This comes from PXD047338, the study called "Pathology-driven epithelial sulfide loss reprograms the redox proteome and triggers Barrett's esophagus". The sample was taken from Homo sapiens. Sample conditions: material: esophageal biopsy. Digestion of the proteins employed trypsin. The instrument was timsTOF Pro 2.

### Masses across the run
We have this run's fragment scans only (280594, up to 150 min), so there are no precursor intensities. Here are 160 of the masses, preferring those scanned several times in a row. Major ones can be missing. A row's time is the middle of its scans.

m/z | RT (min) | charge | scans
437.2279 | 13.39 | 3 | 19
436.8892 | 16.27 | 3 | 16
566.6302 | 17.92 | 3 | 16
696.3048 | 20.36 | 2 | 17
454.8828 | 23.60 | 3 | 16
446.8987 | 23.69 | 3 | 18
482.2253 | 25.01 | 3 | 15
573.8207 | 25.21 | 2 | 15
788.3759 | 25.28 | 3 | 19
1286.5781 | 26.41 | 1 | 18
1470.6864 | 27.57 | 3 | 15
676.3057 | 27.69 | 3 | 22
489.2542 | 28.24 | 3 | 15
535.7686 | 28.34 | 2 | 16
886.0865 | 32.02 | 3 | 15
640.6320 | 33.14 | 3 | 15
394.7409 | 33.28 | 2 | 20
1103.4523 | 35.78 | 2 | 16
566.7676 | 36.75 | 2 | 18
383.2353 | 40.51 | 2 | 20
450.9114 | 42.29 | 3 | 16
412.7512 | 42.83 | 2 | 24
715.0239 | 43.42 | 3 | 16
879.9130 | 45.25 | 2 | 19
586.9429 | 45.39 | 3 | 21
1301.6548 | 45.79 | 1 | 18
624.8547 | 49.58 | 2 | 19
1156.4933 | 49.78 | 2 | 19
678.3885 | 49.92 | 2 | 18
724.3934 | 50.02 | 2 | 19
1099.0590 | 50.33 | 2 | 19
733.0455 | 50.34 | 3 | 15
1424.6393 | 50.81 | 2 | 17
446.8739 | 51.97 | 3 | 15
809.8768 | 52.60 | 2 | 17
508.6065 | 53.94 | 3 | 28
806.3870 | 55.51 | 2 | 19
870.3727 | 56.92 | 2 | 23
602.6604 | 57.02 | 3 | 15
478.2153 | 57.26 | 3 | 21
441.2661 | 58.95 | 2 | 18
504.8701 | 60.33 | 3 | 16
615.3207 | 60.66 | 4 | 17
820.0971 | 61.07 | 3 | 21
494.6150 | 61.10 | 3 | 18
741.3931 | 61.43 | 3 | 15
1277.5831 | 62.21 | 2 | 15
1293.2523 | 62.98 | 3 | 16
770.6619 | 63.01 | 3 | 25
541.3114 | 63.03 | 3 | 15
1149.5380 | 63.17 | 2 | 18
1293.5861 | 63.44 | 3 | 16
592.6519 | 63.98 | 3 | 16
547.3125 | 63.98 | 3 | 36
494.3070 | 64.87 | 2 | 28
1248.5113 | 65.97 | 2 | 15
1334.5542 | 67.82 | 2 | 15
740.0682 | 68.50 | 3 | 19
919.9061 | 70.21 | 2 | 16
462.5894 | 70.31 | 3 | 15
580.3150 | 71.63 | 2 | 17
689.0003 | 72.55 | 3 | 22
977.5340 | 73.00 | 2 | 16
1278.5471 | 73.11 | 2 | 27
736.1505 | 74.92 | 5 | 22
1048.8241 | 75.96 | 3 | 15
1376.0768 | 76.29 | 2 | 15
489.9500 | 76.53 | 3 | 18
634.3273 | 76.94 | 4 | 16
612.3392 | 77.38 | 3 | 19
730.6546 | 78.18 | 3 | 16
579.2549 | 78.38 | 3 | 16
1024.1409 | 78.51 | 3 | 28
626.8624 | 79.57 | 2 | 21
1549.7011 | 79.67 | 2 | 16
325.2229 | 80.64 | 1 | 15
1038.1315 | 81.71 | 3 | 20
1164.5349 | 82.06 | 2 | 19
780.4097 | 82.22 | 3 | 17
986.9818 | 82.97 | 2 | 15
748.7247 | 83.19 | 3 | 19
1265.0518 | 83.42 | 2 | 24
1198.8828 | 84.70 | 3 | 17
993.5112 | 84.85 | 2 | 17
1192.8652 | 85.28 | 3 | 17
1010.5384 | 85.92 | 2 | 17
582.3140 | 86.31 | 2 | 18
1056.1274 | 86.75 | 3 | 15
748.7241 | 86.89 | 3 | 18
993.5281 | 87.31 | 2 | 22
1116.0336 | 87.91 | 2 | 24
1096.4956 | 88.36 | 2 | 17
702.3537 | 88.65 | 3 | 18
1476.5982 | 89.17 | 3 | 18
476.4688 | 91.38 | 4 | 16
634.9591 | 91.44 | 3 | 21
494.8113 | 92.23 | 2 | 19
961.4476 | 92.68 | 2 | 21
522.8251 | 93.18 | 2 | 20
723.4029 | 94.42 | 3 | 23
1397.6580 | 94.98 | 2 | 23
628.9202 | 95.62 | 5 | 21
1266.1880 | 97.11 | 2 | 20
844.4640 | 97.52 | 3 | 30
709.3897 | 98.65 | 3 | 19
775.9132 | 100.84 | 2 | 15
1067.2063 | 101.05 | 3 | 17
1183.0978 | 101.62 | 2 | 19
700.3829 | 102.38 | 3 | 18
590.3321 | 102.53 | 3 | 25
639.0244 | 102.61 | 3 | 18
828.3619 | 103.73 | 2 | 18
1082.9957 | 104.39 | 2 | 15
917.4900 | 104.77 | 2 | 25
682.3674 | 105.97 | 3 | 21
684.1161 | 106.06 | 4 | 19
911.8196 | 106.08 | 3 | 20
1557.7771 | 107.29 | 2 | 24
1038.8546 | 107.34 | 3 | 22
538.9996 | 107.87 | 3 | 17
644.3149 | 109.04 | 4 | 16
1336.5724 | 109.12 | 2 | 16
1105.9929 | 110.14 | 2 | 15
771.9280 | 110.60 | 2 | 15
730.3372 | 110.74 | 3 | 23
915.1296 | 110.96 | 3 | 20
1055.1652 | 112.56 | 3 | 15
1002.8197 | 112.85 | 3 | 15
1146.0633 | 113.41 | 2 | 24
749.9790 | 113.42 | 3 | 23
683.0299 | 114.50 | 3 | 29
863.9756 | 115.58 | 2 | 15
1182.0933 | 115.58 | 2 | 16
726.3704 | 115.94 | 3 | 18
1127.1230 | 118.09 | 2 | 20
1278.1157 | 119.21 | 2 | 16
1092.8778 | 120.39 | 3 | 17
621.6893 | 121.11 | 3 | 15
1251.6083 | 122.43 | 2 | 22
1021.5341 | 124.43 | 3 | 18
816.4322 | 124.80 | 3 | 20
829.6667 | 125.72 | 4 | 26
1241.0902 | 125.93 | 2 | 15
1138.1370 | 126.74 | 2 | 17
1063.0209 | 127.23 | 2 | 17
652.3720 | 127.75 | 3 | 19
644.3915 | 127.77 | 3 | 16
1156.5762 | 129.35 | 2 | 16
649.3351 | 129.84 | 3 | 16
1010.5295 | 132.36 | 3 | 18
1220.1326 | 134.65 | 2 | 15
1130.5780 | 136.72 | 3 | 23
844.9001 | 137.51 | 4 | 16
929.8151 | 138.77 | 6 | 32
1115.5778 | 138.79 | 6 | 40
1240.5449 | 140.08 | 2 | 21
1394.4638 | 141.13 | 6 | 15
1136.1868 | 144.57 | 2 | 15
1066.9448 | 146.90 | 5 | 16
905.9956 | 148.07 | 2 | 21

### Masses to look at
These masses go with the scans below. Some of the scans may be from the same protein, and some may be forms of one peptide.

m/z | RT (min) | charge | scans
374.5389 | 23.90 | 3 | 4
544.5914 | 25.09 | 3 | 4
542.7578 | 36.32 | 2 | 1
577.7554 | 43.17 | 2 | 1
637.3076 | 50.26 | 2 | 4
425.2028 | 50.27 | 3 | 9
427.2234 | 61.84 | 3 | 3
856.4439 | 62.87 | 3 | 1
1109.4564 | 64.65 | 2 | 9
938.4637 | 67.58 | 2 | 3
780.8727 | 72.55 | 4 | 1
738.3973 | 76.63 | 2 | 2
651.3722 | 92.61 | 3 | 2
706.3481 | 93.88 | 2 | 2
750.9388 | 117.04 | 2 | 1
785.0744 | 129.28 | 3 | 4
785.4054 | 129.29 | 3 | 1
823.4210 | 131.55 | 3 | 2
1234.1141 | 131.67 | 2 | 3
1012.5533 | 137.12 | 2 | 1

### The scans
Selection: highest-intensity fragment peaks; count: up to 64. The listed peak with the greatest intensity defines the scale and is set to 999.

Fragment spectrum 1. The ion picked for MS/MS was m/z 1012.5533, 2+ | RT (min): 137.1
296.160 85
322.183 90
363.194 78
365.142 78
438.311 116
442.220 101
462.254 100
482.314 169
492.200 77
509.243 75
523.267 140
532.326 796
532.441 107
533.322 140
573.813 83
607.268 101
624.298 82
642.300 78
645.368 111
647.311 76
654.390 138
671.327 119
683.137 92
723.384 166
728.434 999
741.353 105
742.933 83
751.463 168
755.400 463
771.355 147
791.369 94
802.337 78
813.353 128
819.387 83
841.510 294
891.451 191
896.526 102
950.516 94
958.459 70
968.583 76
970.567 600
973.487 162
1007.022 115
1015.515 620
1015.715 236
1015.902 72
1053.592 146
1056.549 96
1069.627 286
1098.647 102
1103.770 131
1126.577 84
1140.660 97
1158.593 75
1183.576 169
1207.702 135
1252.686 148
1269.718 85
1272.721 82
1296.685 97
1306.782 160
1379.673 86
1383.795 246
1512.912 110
Likeliest peptide: LQEAAELEAVELPVPIRF
P(correct): 0.99
Ion assignments:
| m/z | ion |
|---|---|
| 322.183 | y2 |
| 532.326 | y4 |
| 728.434 | y6 |
| 841.510 | y7 |
| 970.567 | y8 |
| 1069.627 | y9 |
| 1140.660 | y10 |
| 1269.718 | y11 |
| 442.220 | b4 |
| 642.300 | b6 |
| 755.400 | b7 |
| 1183.576 | b11 |
| 1296.685 | b12 |
| 1252.686 | y11-NH3 |
| 624.298 | b6-H2O |

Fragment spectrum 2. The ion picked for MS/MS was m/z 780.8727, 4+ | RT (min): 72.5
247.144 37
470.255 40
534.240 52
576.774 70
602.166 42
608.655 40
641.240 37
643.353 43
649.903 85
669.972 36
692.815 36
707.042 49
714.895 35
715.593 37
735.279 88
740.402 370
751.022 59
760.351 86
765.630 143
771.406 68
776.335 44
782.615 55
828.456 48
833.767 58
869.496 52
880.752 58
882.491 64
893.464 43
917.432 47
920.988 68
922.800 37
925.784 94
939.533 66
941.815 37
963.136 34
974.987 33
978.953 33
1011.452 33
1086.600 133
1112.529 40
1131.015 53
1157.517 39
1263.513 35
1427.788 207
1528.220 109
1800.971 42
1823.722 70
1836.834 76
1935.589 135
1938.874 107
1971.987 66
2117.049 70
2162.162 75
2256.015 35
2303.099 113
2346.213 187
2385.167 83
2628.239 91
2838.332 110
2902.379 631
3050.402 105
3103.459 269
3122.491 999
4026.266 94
Likeliest peptide: AM(ox)EEM(ox)NGKDLEGENIEIVFAKPPDQKR
P(correct): 0.90
Ion assignments:
| m/z | ion |
|---|---|
| 643.353 | y5 |
| 740.402 | y6 |
| 939.533 | y8 |
| 1086.600 | y9 |
| 1427.788 | y12 |
| 920.988 | y16++ |
| 2902.379 | y25 |
| 470.255 | int(NIEI) |

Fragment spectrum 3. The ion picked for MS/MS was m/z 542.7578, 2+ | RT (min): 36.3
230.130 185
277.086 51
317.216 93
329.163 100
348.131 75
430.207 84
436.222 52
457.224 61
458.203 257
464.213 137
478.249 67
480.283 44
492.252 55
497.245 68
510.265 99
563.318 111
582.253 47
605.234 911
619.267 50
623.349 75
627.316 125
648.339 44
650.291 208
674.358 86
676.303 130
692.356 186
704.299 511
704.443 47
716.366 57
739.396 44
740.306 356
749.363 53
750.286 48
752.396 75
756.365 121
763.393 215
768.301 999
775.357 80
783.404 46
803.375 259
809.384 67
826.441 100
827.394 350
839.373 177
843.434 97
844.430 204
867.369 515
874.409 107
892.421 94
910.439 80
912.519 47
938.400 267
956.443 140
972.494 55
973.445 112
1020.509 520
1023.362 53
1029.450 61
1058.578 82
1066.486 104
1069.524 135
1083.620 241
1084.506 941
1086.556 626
Likeliest peptide: not identified

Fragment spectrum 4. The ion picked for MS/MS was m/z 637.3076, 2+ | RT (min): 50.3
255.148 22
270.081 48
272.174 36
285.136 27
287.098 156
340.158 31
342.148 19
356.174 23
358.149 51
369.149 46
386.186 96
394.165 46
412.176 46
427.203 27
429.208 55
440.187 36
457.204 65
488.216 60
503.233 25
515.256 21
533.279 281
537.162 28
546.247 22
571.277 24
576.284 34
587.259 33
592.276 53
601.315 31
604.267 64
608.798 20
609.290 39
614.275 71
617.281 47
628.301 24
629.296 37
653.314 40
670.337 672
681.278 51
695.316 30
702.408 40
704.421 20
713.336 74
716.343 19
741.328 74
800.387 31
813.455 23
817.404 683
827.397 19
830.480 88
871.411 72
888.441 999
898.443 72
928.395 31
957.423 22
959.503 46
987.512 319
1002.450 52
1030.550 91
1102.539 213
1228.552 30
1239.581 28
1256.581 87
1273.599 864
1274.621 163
Likeliest peptide: GNDVAFHFNPR
P(correct): 0.99
Ion assignments:
| m/z | ion |
|---|---|
| 272.174 | y2 |
| 533.279 | y4 |
| 670.337 | y5 |
| 817.404 | y6 |
| 888.441 | y7 |
| 987.512 | y8 |
| 1102.539 | y9 |
| 608.798 | y10++ |
| 287.098 | b3 |
| 457.204 | b5 |
| 604.267 | b6 |
| 741.328 | b7 |
| 1002.450 | b9 |
| 255.148 | y2-NH3 |
| 653.314 | y5-NH3 |
| 800.387 | y6-NH3 |
| 871.411 | y7-NH3 |
| 429.208 | a5 |
| 713.336 | a7 |
| 628.301 | p-H2O++ |
| 1273.599 | p |
| 285.136 | int(FH) |
| 546.247 | int(FHFN) |

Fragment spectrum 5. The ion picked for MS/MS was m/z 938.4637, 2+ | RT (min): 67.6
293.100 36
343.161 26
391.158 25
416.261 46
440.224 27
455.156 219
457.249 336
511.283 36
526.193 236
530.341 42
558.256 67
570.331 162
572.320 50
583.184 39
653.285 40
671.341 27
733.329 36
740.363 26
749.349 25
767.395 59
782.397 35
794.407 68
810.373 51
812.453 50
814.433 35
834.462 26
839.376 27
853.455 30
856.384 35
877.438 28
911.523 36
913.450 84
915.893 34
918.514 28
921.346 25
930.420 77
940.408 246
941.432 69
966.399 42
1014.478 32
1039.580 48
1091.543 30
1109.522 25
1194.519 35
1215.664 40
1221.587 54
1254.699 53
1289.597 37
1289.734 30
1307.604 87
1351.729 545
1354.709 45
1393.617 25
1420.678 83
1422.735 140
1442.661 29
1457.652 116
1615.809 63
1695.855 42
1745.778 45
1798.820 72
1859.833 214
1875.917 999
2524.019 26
Likeliest peptide: NEVQSLNQEM(ox)ASLLQR
P(correct): 0.90
Ion assignments:
| m/z | ion |
|---|---|
| 416.261 | y3 |
| 834.462 | y7 |
| 1091.543 | y9 |
| 767.395 | y13++ |
| 343.161 | b3 |
| 558.256 | b5 |
| 671.341 | b6 |
| 913.450 | b8 |
| 1615.809 | y14-NH3 |
| 1442.661 | b13-H2O |

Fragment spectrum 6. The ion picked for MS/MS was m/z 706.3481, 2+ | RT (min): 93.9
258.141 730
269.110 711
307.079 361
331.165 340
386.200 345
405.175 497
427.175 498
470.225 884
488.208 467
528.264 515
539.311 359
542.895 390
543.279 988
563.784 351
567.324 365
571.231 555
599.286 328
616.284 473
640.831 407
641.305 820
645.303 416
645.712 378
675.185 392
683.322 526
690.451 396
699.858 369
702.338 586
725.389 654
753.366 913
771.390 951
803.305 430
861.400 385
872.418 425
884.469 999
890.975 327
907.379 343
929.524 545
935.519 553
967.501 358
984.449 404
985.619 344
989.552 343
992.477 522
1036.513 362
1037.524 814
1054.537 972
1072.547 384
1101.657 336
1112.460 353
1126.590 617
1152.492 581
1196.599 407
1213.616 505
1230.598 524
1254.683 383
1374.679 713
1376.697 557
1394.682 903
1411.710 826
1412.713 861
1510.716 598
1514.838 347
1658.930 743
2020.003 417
Likeliest peptide: LGISGDIDLTSASY
P(correct): 0.99
Ion assignments:
| m/z | ion |
|---|---|
| 269.110 | y2 |
| 427.175 | y4 |
| 641.305 | y6 |
| 984.449 | y9 |
| 543.279 | b6 |
| 771.390 | b8 |
| 884.469 | b9 |
| 1072.547 | b11 |
| 1230.598 | b13 |
| 753.366 | b8-H2O |
| 967.501 | b10-H2O |
| 1054.537 | b11-H2O |

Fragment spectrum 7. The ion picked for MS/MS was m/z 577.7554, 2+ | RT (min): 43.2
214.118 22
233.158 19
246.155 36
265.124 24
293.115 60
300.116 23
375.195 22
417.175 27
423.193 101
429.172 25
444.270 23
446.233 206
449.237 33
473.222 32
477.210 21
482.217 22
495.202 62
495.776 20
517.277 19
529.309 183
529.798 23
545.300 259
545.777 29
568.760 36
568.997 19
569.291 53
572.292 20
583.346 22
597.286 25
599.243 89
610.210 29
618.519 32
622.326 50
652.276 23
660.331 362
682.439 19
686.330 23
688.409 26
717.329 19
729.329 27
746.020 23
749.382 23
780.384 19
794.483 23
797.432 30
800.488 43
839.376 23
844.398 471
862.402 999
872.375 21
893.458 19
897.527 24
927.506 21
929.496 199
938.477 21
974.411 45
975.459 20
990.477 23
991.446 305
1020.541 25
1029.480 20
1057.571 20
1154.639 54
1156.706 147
Likeliest peptide: YEW(ox)DVAEAR
P(correct): 0.90
Ion assignments:
| m/z | ion |
|---|---|
| 246.155 | y2 |
| 375.195 | y3 |
| 446.233 | y4 |
| 545.300 | y5 |
| 660.331 | y6 |
| 862.402 | y7 |
| 991.446 | y8 |
| 293.115 | b2 |
| 610.210 | b4 |
| 844.398 | y7-H2O |
| 423.193 | y7-NH3++ |
| 974.411 | y8-NH3 |
| 568.760 | p-H2O++ |
| 417.175 | int(W(ox)DV) |

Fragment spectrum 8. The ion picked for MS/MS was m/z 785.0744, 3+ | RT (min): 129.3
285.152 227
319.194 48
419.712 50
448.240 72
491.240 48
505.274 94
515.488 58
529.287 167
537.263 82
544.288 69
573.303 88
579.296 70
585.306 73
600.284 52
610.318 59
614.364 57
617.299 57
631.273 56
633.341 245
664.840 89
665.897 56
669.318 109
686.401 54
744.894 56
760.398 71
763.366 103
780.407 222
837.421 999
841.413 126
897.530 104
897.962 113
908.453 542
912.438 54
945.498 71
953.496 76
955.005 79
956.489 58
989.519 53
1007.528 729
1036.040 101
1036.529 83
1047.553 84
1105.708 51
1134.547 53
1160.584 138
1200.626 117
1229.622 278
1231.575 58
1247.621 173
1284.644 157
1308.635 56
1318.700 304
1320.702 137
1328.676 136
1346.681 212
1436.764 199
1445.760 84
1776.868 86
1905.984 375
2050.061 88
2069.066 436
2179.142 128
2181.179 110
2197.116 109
Likeliest peptide: GVQYLNEIKDSVVAGFQWATK
P(correct): 0.99
Ion assignments:
| m/z | ion |
|---|---|
| 319.194 | y3 |
| 505.274 | y4 |
| 633.341 | y5 |
| 780.407 | y6 |
| 837.421 | y7 |
| 908.453 | y8 |
| 1007.528 | y9 |
| 1308.635 | y12 |
| 1436.764 | y13 |
| 1905.984 | y17 |
| 953.496 | y17++ |
| 2069.066 | y18 |
| 2197.116 | y19 |
| 285.152 | b3 |
| 1160.584 | b10 |
| 1247.621 | b11 |
| 1346.681 | b12 |
| 1445.760 | b13 |
| 763.366 | y6-NH3 |
| 989.519 | y9-H2O |
| 2179.142 | y19-H2O |
| 1229.622 | b11-H2O |
| 1328.676 | b12-H2O |
| 664.840 | b12-H2O++ |
| 1318.700 | a12 |

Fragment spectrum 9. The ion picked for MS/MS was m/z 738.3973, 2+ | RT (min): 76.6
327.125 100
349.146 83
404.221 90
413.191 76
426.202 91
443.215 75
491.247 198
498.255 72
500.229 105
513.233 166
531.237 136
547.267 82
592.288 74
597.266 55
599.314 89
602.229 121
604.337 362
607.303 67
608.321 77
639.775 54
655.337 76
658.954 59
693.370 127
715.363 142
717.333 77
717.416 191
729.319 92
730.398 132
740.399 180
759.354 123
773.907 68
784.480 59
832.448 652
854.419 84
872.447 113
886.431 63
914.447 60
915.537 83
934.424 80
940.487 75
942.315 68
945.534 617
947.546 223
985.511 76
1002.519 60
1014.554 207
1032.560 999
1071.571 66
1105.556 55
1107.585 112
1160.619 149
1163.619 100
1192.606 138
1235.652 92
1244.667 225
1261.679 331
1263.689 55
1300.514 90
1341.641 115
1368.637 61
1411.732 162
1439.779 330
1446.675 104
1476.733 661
Likeliest peptide: VDTQSLDLLSSAAR
P(correct): 0.90
Ion assignments:
| m/z | ion |
|---|---|
| 404.221 | y4 |
| 491.247 | y5 |
| 604.337 | y6 |
| 717.416 | y7 |
| 832.448 | y8 |
| 945.534 | y9 |
| 1032.560 | y10 |
| 1160.619 | y11 |
| 1261.679 | y12 |
| 531.237 | b5 |
| 759.354 | b7 |
| 985.511 | b9 |
| 1014.554 | y10-H2O |
| 426.202 | b4-H2O |
| 513.233 | b5-H2O |
| 854.419 | b8-H2O |

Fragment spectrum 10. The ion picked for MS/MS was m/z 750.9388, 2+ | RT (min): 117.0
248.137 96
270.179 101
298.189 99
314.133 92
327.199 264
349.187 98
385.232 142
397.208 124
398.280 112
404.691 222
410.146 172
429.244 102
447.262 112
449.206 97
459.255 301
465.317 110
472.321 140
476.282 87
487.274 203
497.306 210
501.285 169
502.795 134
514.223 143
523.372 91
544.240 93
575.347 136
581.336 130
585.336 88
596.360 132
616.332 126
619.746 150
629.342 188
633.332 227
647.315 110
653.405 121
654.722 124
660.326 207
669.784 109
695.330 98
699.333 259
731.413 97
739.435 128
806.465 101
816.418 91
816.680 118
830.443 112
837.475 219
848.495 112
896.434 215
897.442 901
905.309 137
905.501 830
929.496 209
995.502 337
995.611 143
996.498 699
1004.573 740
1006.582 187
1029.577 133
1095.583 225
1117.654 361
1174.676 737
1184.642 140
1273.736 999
Likeliest peptide: NIVGLVGVDQFLVK
P(correct): 0.90
Ion assignments:
| m/z | ion |
|---|---|
| 848.495 | y7 |
| 905.501 | y8 |
| 1004.573 | y9 |
| 502.795 | y9++ |
| 1117.654 | y10 |
| 1174.676 | y11 |
| 1273.736 | y12 |
| 327.199 | b3 |
| 497.306 | b5 |
| 653.405 | b7 |
| 731.413 | y6-H2O |
| 270.179 | int(IVG) |

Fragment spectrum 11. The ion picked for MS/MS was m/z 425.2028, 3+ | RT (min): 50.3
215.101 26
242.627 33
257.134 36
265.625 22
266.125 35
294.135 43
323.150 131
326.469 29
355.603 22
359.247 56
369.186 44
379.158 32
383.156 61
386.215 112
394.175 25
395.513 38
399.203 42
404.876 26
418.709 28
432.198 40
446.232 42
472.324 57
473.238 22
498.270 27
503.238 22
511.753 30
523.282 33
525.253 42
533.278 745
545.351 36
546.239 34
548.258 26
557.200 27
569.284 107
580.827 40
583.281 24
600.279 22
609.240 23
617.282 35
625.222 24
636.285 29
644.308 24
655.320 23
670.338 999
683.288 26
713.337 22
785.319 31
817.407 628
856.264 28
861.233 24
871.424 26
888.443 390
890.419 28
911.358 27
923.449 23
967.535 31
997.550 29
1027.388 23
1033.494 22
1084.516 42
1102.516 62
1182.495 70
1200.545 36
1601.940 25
The same neutral mass as scan 4, in a different charge state and at about the same time. The peaks in common include that scan's y4, y5, y6 and y7.
Likeliest peptide: GNDVAFHFNPR
P(correct): 0.99
Ion assignments:
| m/z | ion |
|---|---|
| 386.215 | y3 |
| 533.278 | y4 |
| 670.338 | y5 |
| 817.407 | y6 |
| 888.443 | y7 |
| 369.186 | y3-NH3 |
| 871.424 | y7-NH3 |
| 600.279 | y10-NH3++ |
| 215.101 | int(DV) |
| 432.198 | int(FHF) |
| 503.238 | int(AFHF) |
| 546.239 | int(FHFN) |

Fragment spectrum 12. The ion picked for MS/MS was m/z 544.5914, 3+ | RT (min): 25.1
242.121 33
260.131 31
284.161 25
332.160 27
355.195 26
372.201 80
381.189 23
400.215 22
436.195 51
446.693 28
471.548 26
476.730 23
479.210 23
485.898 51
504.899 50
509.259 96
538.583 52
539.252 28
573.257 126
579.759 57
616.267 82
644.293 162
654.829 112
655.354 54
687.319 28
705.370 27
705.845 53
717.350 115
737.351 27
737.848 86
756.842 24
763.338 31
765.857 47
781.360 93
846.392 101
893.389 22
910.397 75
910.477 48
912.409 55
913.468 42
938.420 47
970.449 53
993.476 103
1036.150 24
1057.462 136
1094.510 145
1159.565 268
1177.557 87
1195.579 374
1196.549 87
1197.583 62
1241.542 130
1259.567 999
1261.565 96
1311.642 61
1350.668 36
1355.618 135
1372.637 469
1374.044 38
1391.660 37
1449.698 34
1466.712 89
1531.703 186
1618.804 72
Likeliest peptide: TGTITTFEHAHNM(ox)R
P(correct): 0.99
Ion assignments:
| m/z | ion |
|---|---|
| 436.195 | y3 |
| 573.257 | y4 |
| 644.293 | y5 |
| 781.360 | y6 |
| 910.397 | y7 |
| 1057.462 | y8 |
| 579.759 | y9++ |
| 1259.567 | y10 |
| 1372.637 | y11 |
| 737.351 | y12++ |
| 765.857 | y13++ |
| 1196.549 | b11 |
| 372.201 | y3-CH4SO |
| 509.259 | y4-CH4SO |
| 717.350 | y6-CH4SO |
| 846.392 | y7-CH4SO |
| 446.693 | y7-H2O++ |
| 1094.510 | y9-CH4SO |
| 1241.542 | y10-H2O |
| 1355.618 | y11-NH3 |
| 1466.712 | y13-CH4SO |
| 756.842 | y13-H2O++ |
| 355.195 | b4-H2O |
| 970.449 | b9-H2O |
| 538.583 | p-H2O+++ |
| 479.210 | int(TTFE) |

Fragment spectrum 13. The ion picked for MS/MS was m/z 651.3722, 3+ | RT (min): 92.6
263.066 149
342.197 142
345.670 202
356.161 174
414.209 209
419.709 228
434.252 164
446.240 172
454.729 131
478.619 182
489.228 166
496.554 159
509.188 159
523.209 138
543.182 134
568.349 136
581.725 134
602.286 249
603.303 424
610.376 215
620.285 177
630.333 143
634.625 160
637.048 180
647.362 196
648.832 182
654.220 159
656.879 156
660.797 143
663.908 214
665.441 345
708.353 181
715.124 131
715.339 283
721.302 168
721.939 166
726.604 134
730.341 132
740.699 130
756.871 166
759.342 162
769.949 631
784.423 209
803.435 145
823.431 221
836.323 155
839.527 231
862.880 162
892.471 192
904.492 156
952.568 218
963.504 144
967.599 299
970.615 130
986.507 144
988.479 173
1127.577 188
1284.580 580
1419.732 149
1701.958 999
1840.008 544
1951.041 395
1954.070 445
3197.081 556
Likeliest peptide: IHYPDFLVQIQRPVVK
P(correct): 0.90
Ion assignments:
| m/z | ion |
|---|---|
| 839.527 | y7 |
| 967.599 | y8 |
| 663.908 | y11++ |
| 769.949 | y13++ |
| 1701.958 | y14 |
| 414.209 | b3 |

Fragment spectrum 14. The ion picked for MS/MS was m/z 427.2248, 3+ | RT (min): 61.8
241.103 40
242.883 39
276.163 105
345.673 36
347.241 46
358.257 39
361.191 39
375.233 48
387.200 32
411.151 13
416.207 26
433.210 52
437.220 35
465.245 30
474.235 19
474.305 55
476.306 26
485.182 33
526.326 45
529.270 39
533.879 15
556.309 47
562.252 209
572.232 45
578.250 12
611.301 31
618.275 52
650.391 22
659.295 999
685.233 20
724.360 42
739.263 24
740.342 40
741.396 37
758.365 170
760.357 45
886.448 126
Likeliest peptide: FVFKVPEEER
P(correct): 0.99
Ion assignments:
| m/z | ion |
|---|---|
| 433.210 | y3 |
| 562.252 | y4 |
| 659.295 | y5 |
| 758.365 | y6 |
| 886.448 | y7 |
| 474.305 | int(VFKV) |

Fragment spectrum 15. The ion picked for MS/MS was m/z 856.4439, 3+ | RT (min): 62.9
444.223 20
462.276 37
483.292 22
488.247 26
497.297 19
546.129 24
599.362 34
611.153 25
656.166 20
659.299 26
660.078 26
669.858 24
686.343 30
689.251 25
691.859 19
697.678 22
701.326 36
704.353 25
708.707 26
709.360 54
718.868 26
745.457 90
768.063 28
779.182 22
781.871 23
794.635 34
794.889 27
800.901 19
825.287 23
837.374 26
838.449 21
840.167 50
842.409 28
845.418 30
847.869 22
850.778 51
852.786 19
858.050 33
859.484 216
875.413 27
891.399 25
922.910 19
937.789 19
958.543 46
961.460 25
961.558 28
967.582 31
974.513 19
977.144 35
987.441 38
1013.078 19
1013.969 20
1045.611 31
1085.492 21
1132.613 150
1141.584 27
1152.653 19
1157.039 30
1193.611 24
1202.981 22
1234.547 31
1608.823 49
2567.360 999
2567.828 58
Likeliest peptide: GKTPVFQSSQTSSVSSVNPSVTTIK selected as M+1
P(correct): 0.35
Other candidates: GKTPVFQSSQ(deam)TSSVSSVNPSVTTIK, 0.10; GKTPVFQ(deam)SSQTSSVSSVNPSVTTIK, 0.10; something else, 0.45
Ion assignments (best match):
| m/z | ion |
|---|---|
| 745.457 | y7 |
| 859.484 | y8 |
| 958.543 | y9 |
| 1132.613 | y11 |
| 483.292 | b5 |
| 709.360 | b14-NH3++ |
| 845.418 | b17-H2O++ |

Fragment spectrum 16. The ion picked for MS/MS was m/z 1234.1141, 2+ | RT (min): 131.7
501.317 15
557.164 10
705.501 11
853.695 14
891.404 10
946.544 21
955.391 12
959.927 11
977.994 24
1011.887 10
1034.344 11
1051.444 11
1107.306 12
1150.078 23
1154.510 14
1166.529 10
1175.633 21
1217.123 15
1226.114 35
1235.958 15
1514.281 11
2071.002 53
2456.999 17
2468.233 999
Likeliest peptide: GLDLNGGPDDPLQQTGQLFGGLVR
P(correct): 0.60
Other candidates: something else, 0.40
Ion assignments:
| m/z | ion |
|---|---|
| 501.317 | y5 |
| 946.544 | y9 |
| 1175.633 | y11 |
| 977.994 | y19++ |

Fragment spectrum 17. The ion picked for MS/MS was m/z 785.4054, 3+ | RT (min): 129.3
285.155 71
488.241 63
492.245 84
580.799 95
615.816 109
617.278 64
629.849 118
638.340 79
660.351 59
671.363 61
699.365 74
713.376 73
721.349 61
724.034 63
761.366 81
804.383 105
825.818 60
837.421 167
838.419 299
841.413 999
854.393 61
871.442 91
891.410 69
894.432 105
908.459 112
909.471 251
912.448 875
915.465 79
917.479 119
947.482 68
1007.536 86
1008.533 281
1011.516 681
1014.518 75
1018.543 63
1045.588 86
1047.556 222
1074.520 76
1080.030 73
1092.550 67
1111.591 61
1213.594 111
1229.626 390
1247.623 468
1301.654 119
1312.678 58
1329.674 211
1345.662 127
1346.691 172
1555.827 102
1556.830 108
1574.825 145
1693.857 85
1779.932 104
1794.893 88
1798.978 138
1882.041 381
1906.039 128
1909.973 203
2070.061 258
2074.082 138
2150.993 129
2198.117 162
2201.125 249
Likeliest peptide: GVQYLNEIKDSVVAGFQWATK selected as M+1
P(correct): 0.80
Other candidates: something else, 0.20
Ion assignments:
| m/z | ion |
|---|---|
| 837.421 | y7 |
| 908.459 | y8 |
| 1007.536 | y9 |
| 285.155 | b3 |
| 804.383 | b7 |
| 917.479 | b8 |
| 580.799 | b10++ |
| 1247.623 | b11 |
| 1346.691 | b12 |
| 488.241 | y4-NH3 |
| 1229.626 | b11-H2O |
| 1329.674 | b12-NH3 |
| 1555.827 | b15-H2O |
| 838.419 | y7 13C |
| 1008.533 | y9 13C |
| 1556.830 | b15-H2O 13C |

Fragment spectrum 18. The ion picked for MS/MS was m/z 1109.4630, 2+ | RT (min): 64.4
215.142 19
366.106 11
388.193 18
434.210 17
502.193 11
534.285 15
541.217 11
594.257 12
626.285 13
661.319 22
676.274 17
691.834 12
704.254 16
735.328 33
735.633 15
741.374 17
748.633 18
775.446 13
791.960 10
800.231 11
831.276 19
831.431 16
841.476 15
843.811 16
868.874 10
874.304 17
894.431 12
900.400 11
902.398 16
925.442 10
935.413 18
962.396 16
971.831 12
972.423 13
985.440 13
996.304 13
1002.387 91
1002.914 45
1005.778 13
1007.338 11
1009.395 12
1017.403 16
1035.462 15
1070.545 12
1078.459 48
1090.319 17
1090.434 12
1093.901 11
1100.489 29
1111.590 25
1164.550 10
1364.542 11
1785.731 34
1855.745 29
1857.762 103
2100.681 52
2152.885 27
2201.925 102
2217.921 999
Likeliest peptide: ATFDEEEGRDEYDEVAM(ox)PV
P(correct): 0.60
Other candidates: something else, 0.40
Ion assignments:
| m/z | ion |
|---|---|
| 215.142 | y2 |
| 661.319 | y6 |
| 843.811 | b14++ |
| 1785.731 | b15 |
| 1002.387 | b17++ |
| 1017.403 | b9-H2O |

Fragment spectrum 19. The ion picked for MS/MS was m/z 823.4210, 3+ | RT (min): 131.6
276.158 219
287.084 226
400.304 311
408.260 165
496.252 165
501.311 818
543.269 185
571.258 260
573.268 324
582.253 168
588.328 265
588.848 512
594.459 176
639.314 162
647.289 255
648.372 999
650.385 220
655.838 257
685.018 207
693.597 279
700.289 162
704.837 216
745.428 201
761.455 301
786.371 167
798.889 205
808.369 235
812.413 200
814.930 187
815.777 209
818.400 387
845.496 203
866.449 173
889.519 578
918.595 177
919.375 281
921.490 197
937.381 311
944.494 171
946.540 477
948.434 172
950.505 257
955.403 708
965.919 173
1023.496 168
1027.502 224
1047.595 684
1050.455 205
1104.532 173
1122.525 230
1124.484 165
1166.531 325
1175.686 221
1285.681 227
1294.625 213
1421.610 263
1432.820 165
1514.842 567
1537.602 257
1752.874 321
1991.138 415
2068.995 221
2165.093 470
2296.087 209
Likeliest peptide: GLDLN(deam)GGPDDPLQQTGQLFGGLVR
P(correct): 0.90
Ion assignments:
| m/z | ion |
|---|---|
| 501.311 | y5 |
| 648.372 | y6 |
| 761.455 | y7 |
| 889.519 | y8 |
| 946.540 | y9 |
| 1047.595 | y10 |
| 588.328 | y11++ |
| 814.930 | y15++ |
| 571.258 | b6 |
| 955.403 | b10 |
| 1285.681 | y12-H2O |
| 2165.093 | y21-H2O |
| 937.381 | b10-H2O |

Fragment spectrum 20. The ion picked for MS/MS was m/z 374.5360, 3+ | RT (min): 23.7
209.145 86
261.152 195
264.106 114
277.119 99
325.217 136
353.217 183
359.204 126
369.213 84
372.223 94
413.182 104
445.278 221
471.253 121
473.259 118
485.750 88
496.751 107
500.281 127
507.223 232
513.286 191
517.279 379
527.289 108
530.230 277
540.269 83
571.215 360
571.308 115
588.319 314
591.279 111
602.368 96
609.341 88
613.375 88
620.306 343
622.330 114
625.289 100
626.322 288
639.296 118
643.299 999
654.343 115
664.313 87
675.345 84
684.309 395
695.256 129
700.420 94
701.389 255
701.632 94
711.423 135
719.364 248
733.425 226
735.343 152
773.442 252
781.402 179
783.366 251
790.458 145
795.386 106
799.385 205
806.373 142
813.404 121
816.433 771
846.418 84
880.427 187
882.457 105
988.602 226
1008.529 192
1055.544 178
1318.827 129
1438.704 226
Likeliest peptide: IKPVLM(diox)M(ox)NK
P(correct): 0.40
Other candidates: something else, 0.60
Ion assignments:
| m/z | ion |
|---|---|
| 261.152 | y2 |
| 571.215 | y4 |
| 684.309 | y5 |
| 783.366 | y6 |
| 880.427 | y7 |
| 1008.529 | y8 |
| 507.223 | y4-CH4SO |
| 620.306 | y5-CH4SO |

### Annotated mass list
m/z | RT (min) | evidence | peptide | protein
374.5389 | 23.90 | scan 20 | IKPVLM(diox)M(ox)NK (only a guess) | EEF2, if the peptide is right
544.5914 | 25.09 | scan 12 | TGTITTFEHAHNM(ox)R | EEF2
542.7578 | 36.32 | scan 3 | no label | -
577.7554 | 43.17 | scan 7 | YEW(ox)DVAEAR | EEF2
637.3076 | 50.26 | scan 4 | GNDVAFHFNPR | LGALS3
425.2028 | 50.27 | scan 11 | GNDVAFHFNPR | LGALS3
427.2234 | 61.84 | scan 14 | FVFKVPEEER | CDC42BPB
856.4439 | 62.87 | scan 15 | GKTPVFQSSQTSSVSSVNPSVTTIK selected as M+1 (only a guess) | GOLGA5, if the peptide is right
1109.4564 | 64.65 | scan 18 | ATFDEEEGRDEYDEVAM(ox)PV (uncertain) | SLC4A1, if the peptide is right
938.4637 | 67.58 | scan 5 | NEVQSLNQEM(ox)ASLLQR | GOLGA5
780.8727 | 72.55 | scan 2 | AM(ox)EEM(ox)NGKDLEGENIEIVFAKPPDQKR | SYNCRIP
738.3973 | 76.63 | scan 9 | VDTQSLDLLSSAAR | PROM2
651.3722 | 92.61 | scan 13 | IHYPDFLVQIQRPVVK | PROM2
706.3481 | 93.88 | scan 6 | LGISGDIDLTSASY | LGALS3
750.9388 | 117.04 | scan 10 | NIVGLVGVDQFLVK | EEF2
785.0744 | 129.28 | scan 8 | GVQYLNEIKDSVVAGFQWATK | EEF2
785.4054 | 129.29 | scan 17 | GVQYLNEIKDSVVAGFQWATK selected as M+1 (uncertain) | EEF2, if the peptide is right
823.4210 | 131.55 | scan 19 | GLDLN(deam)GGPDDPLQQTGQLFGGLVR | SLC4A1
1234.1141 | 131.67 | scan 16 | GLDLNGGPDDPLQQTGQLFGGLVR (uncertain) | SLC4A1, if the peptide is right
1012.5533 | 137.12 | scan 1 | LQEAAELEAVELPVPIRF | SLC4A1

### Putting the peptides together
- Scans 1 and 19: 2 peptides of Band 3 anion transport protein (SLC4A1, P02730). These scans cover residues 247-264 and 361-384 of its 911 residues. Scans 16 and 18 may belong here too.
- Scans 4, 6 and 11: 2 peptides of Galectin-3 (LGALS3, P17931). These scans cover residues 152-162 and 234-247 of its 250 residues.
- Scans 7, 8, 10 and 12: 4 peptides of Elongation factor 2 (EEF2, P13639). These scans cover residues 468-495, 639-647 and 668-688 of its 858 residues. Scans 17 and 20 may belong here too.
- Scans 9 and 13: 2 peptides of Prominin-2 (PROM2, Q8N271). These scans cover residues 590-603 and 617-632 of its 834 residues.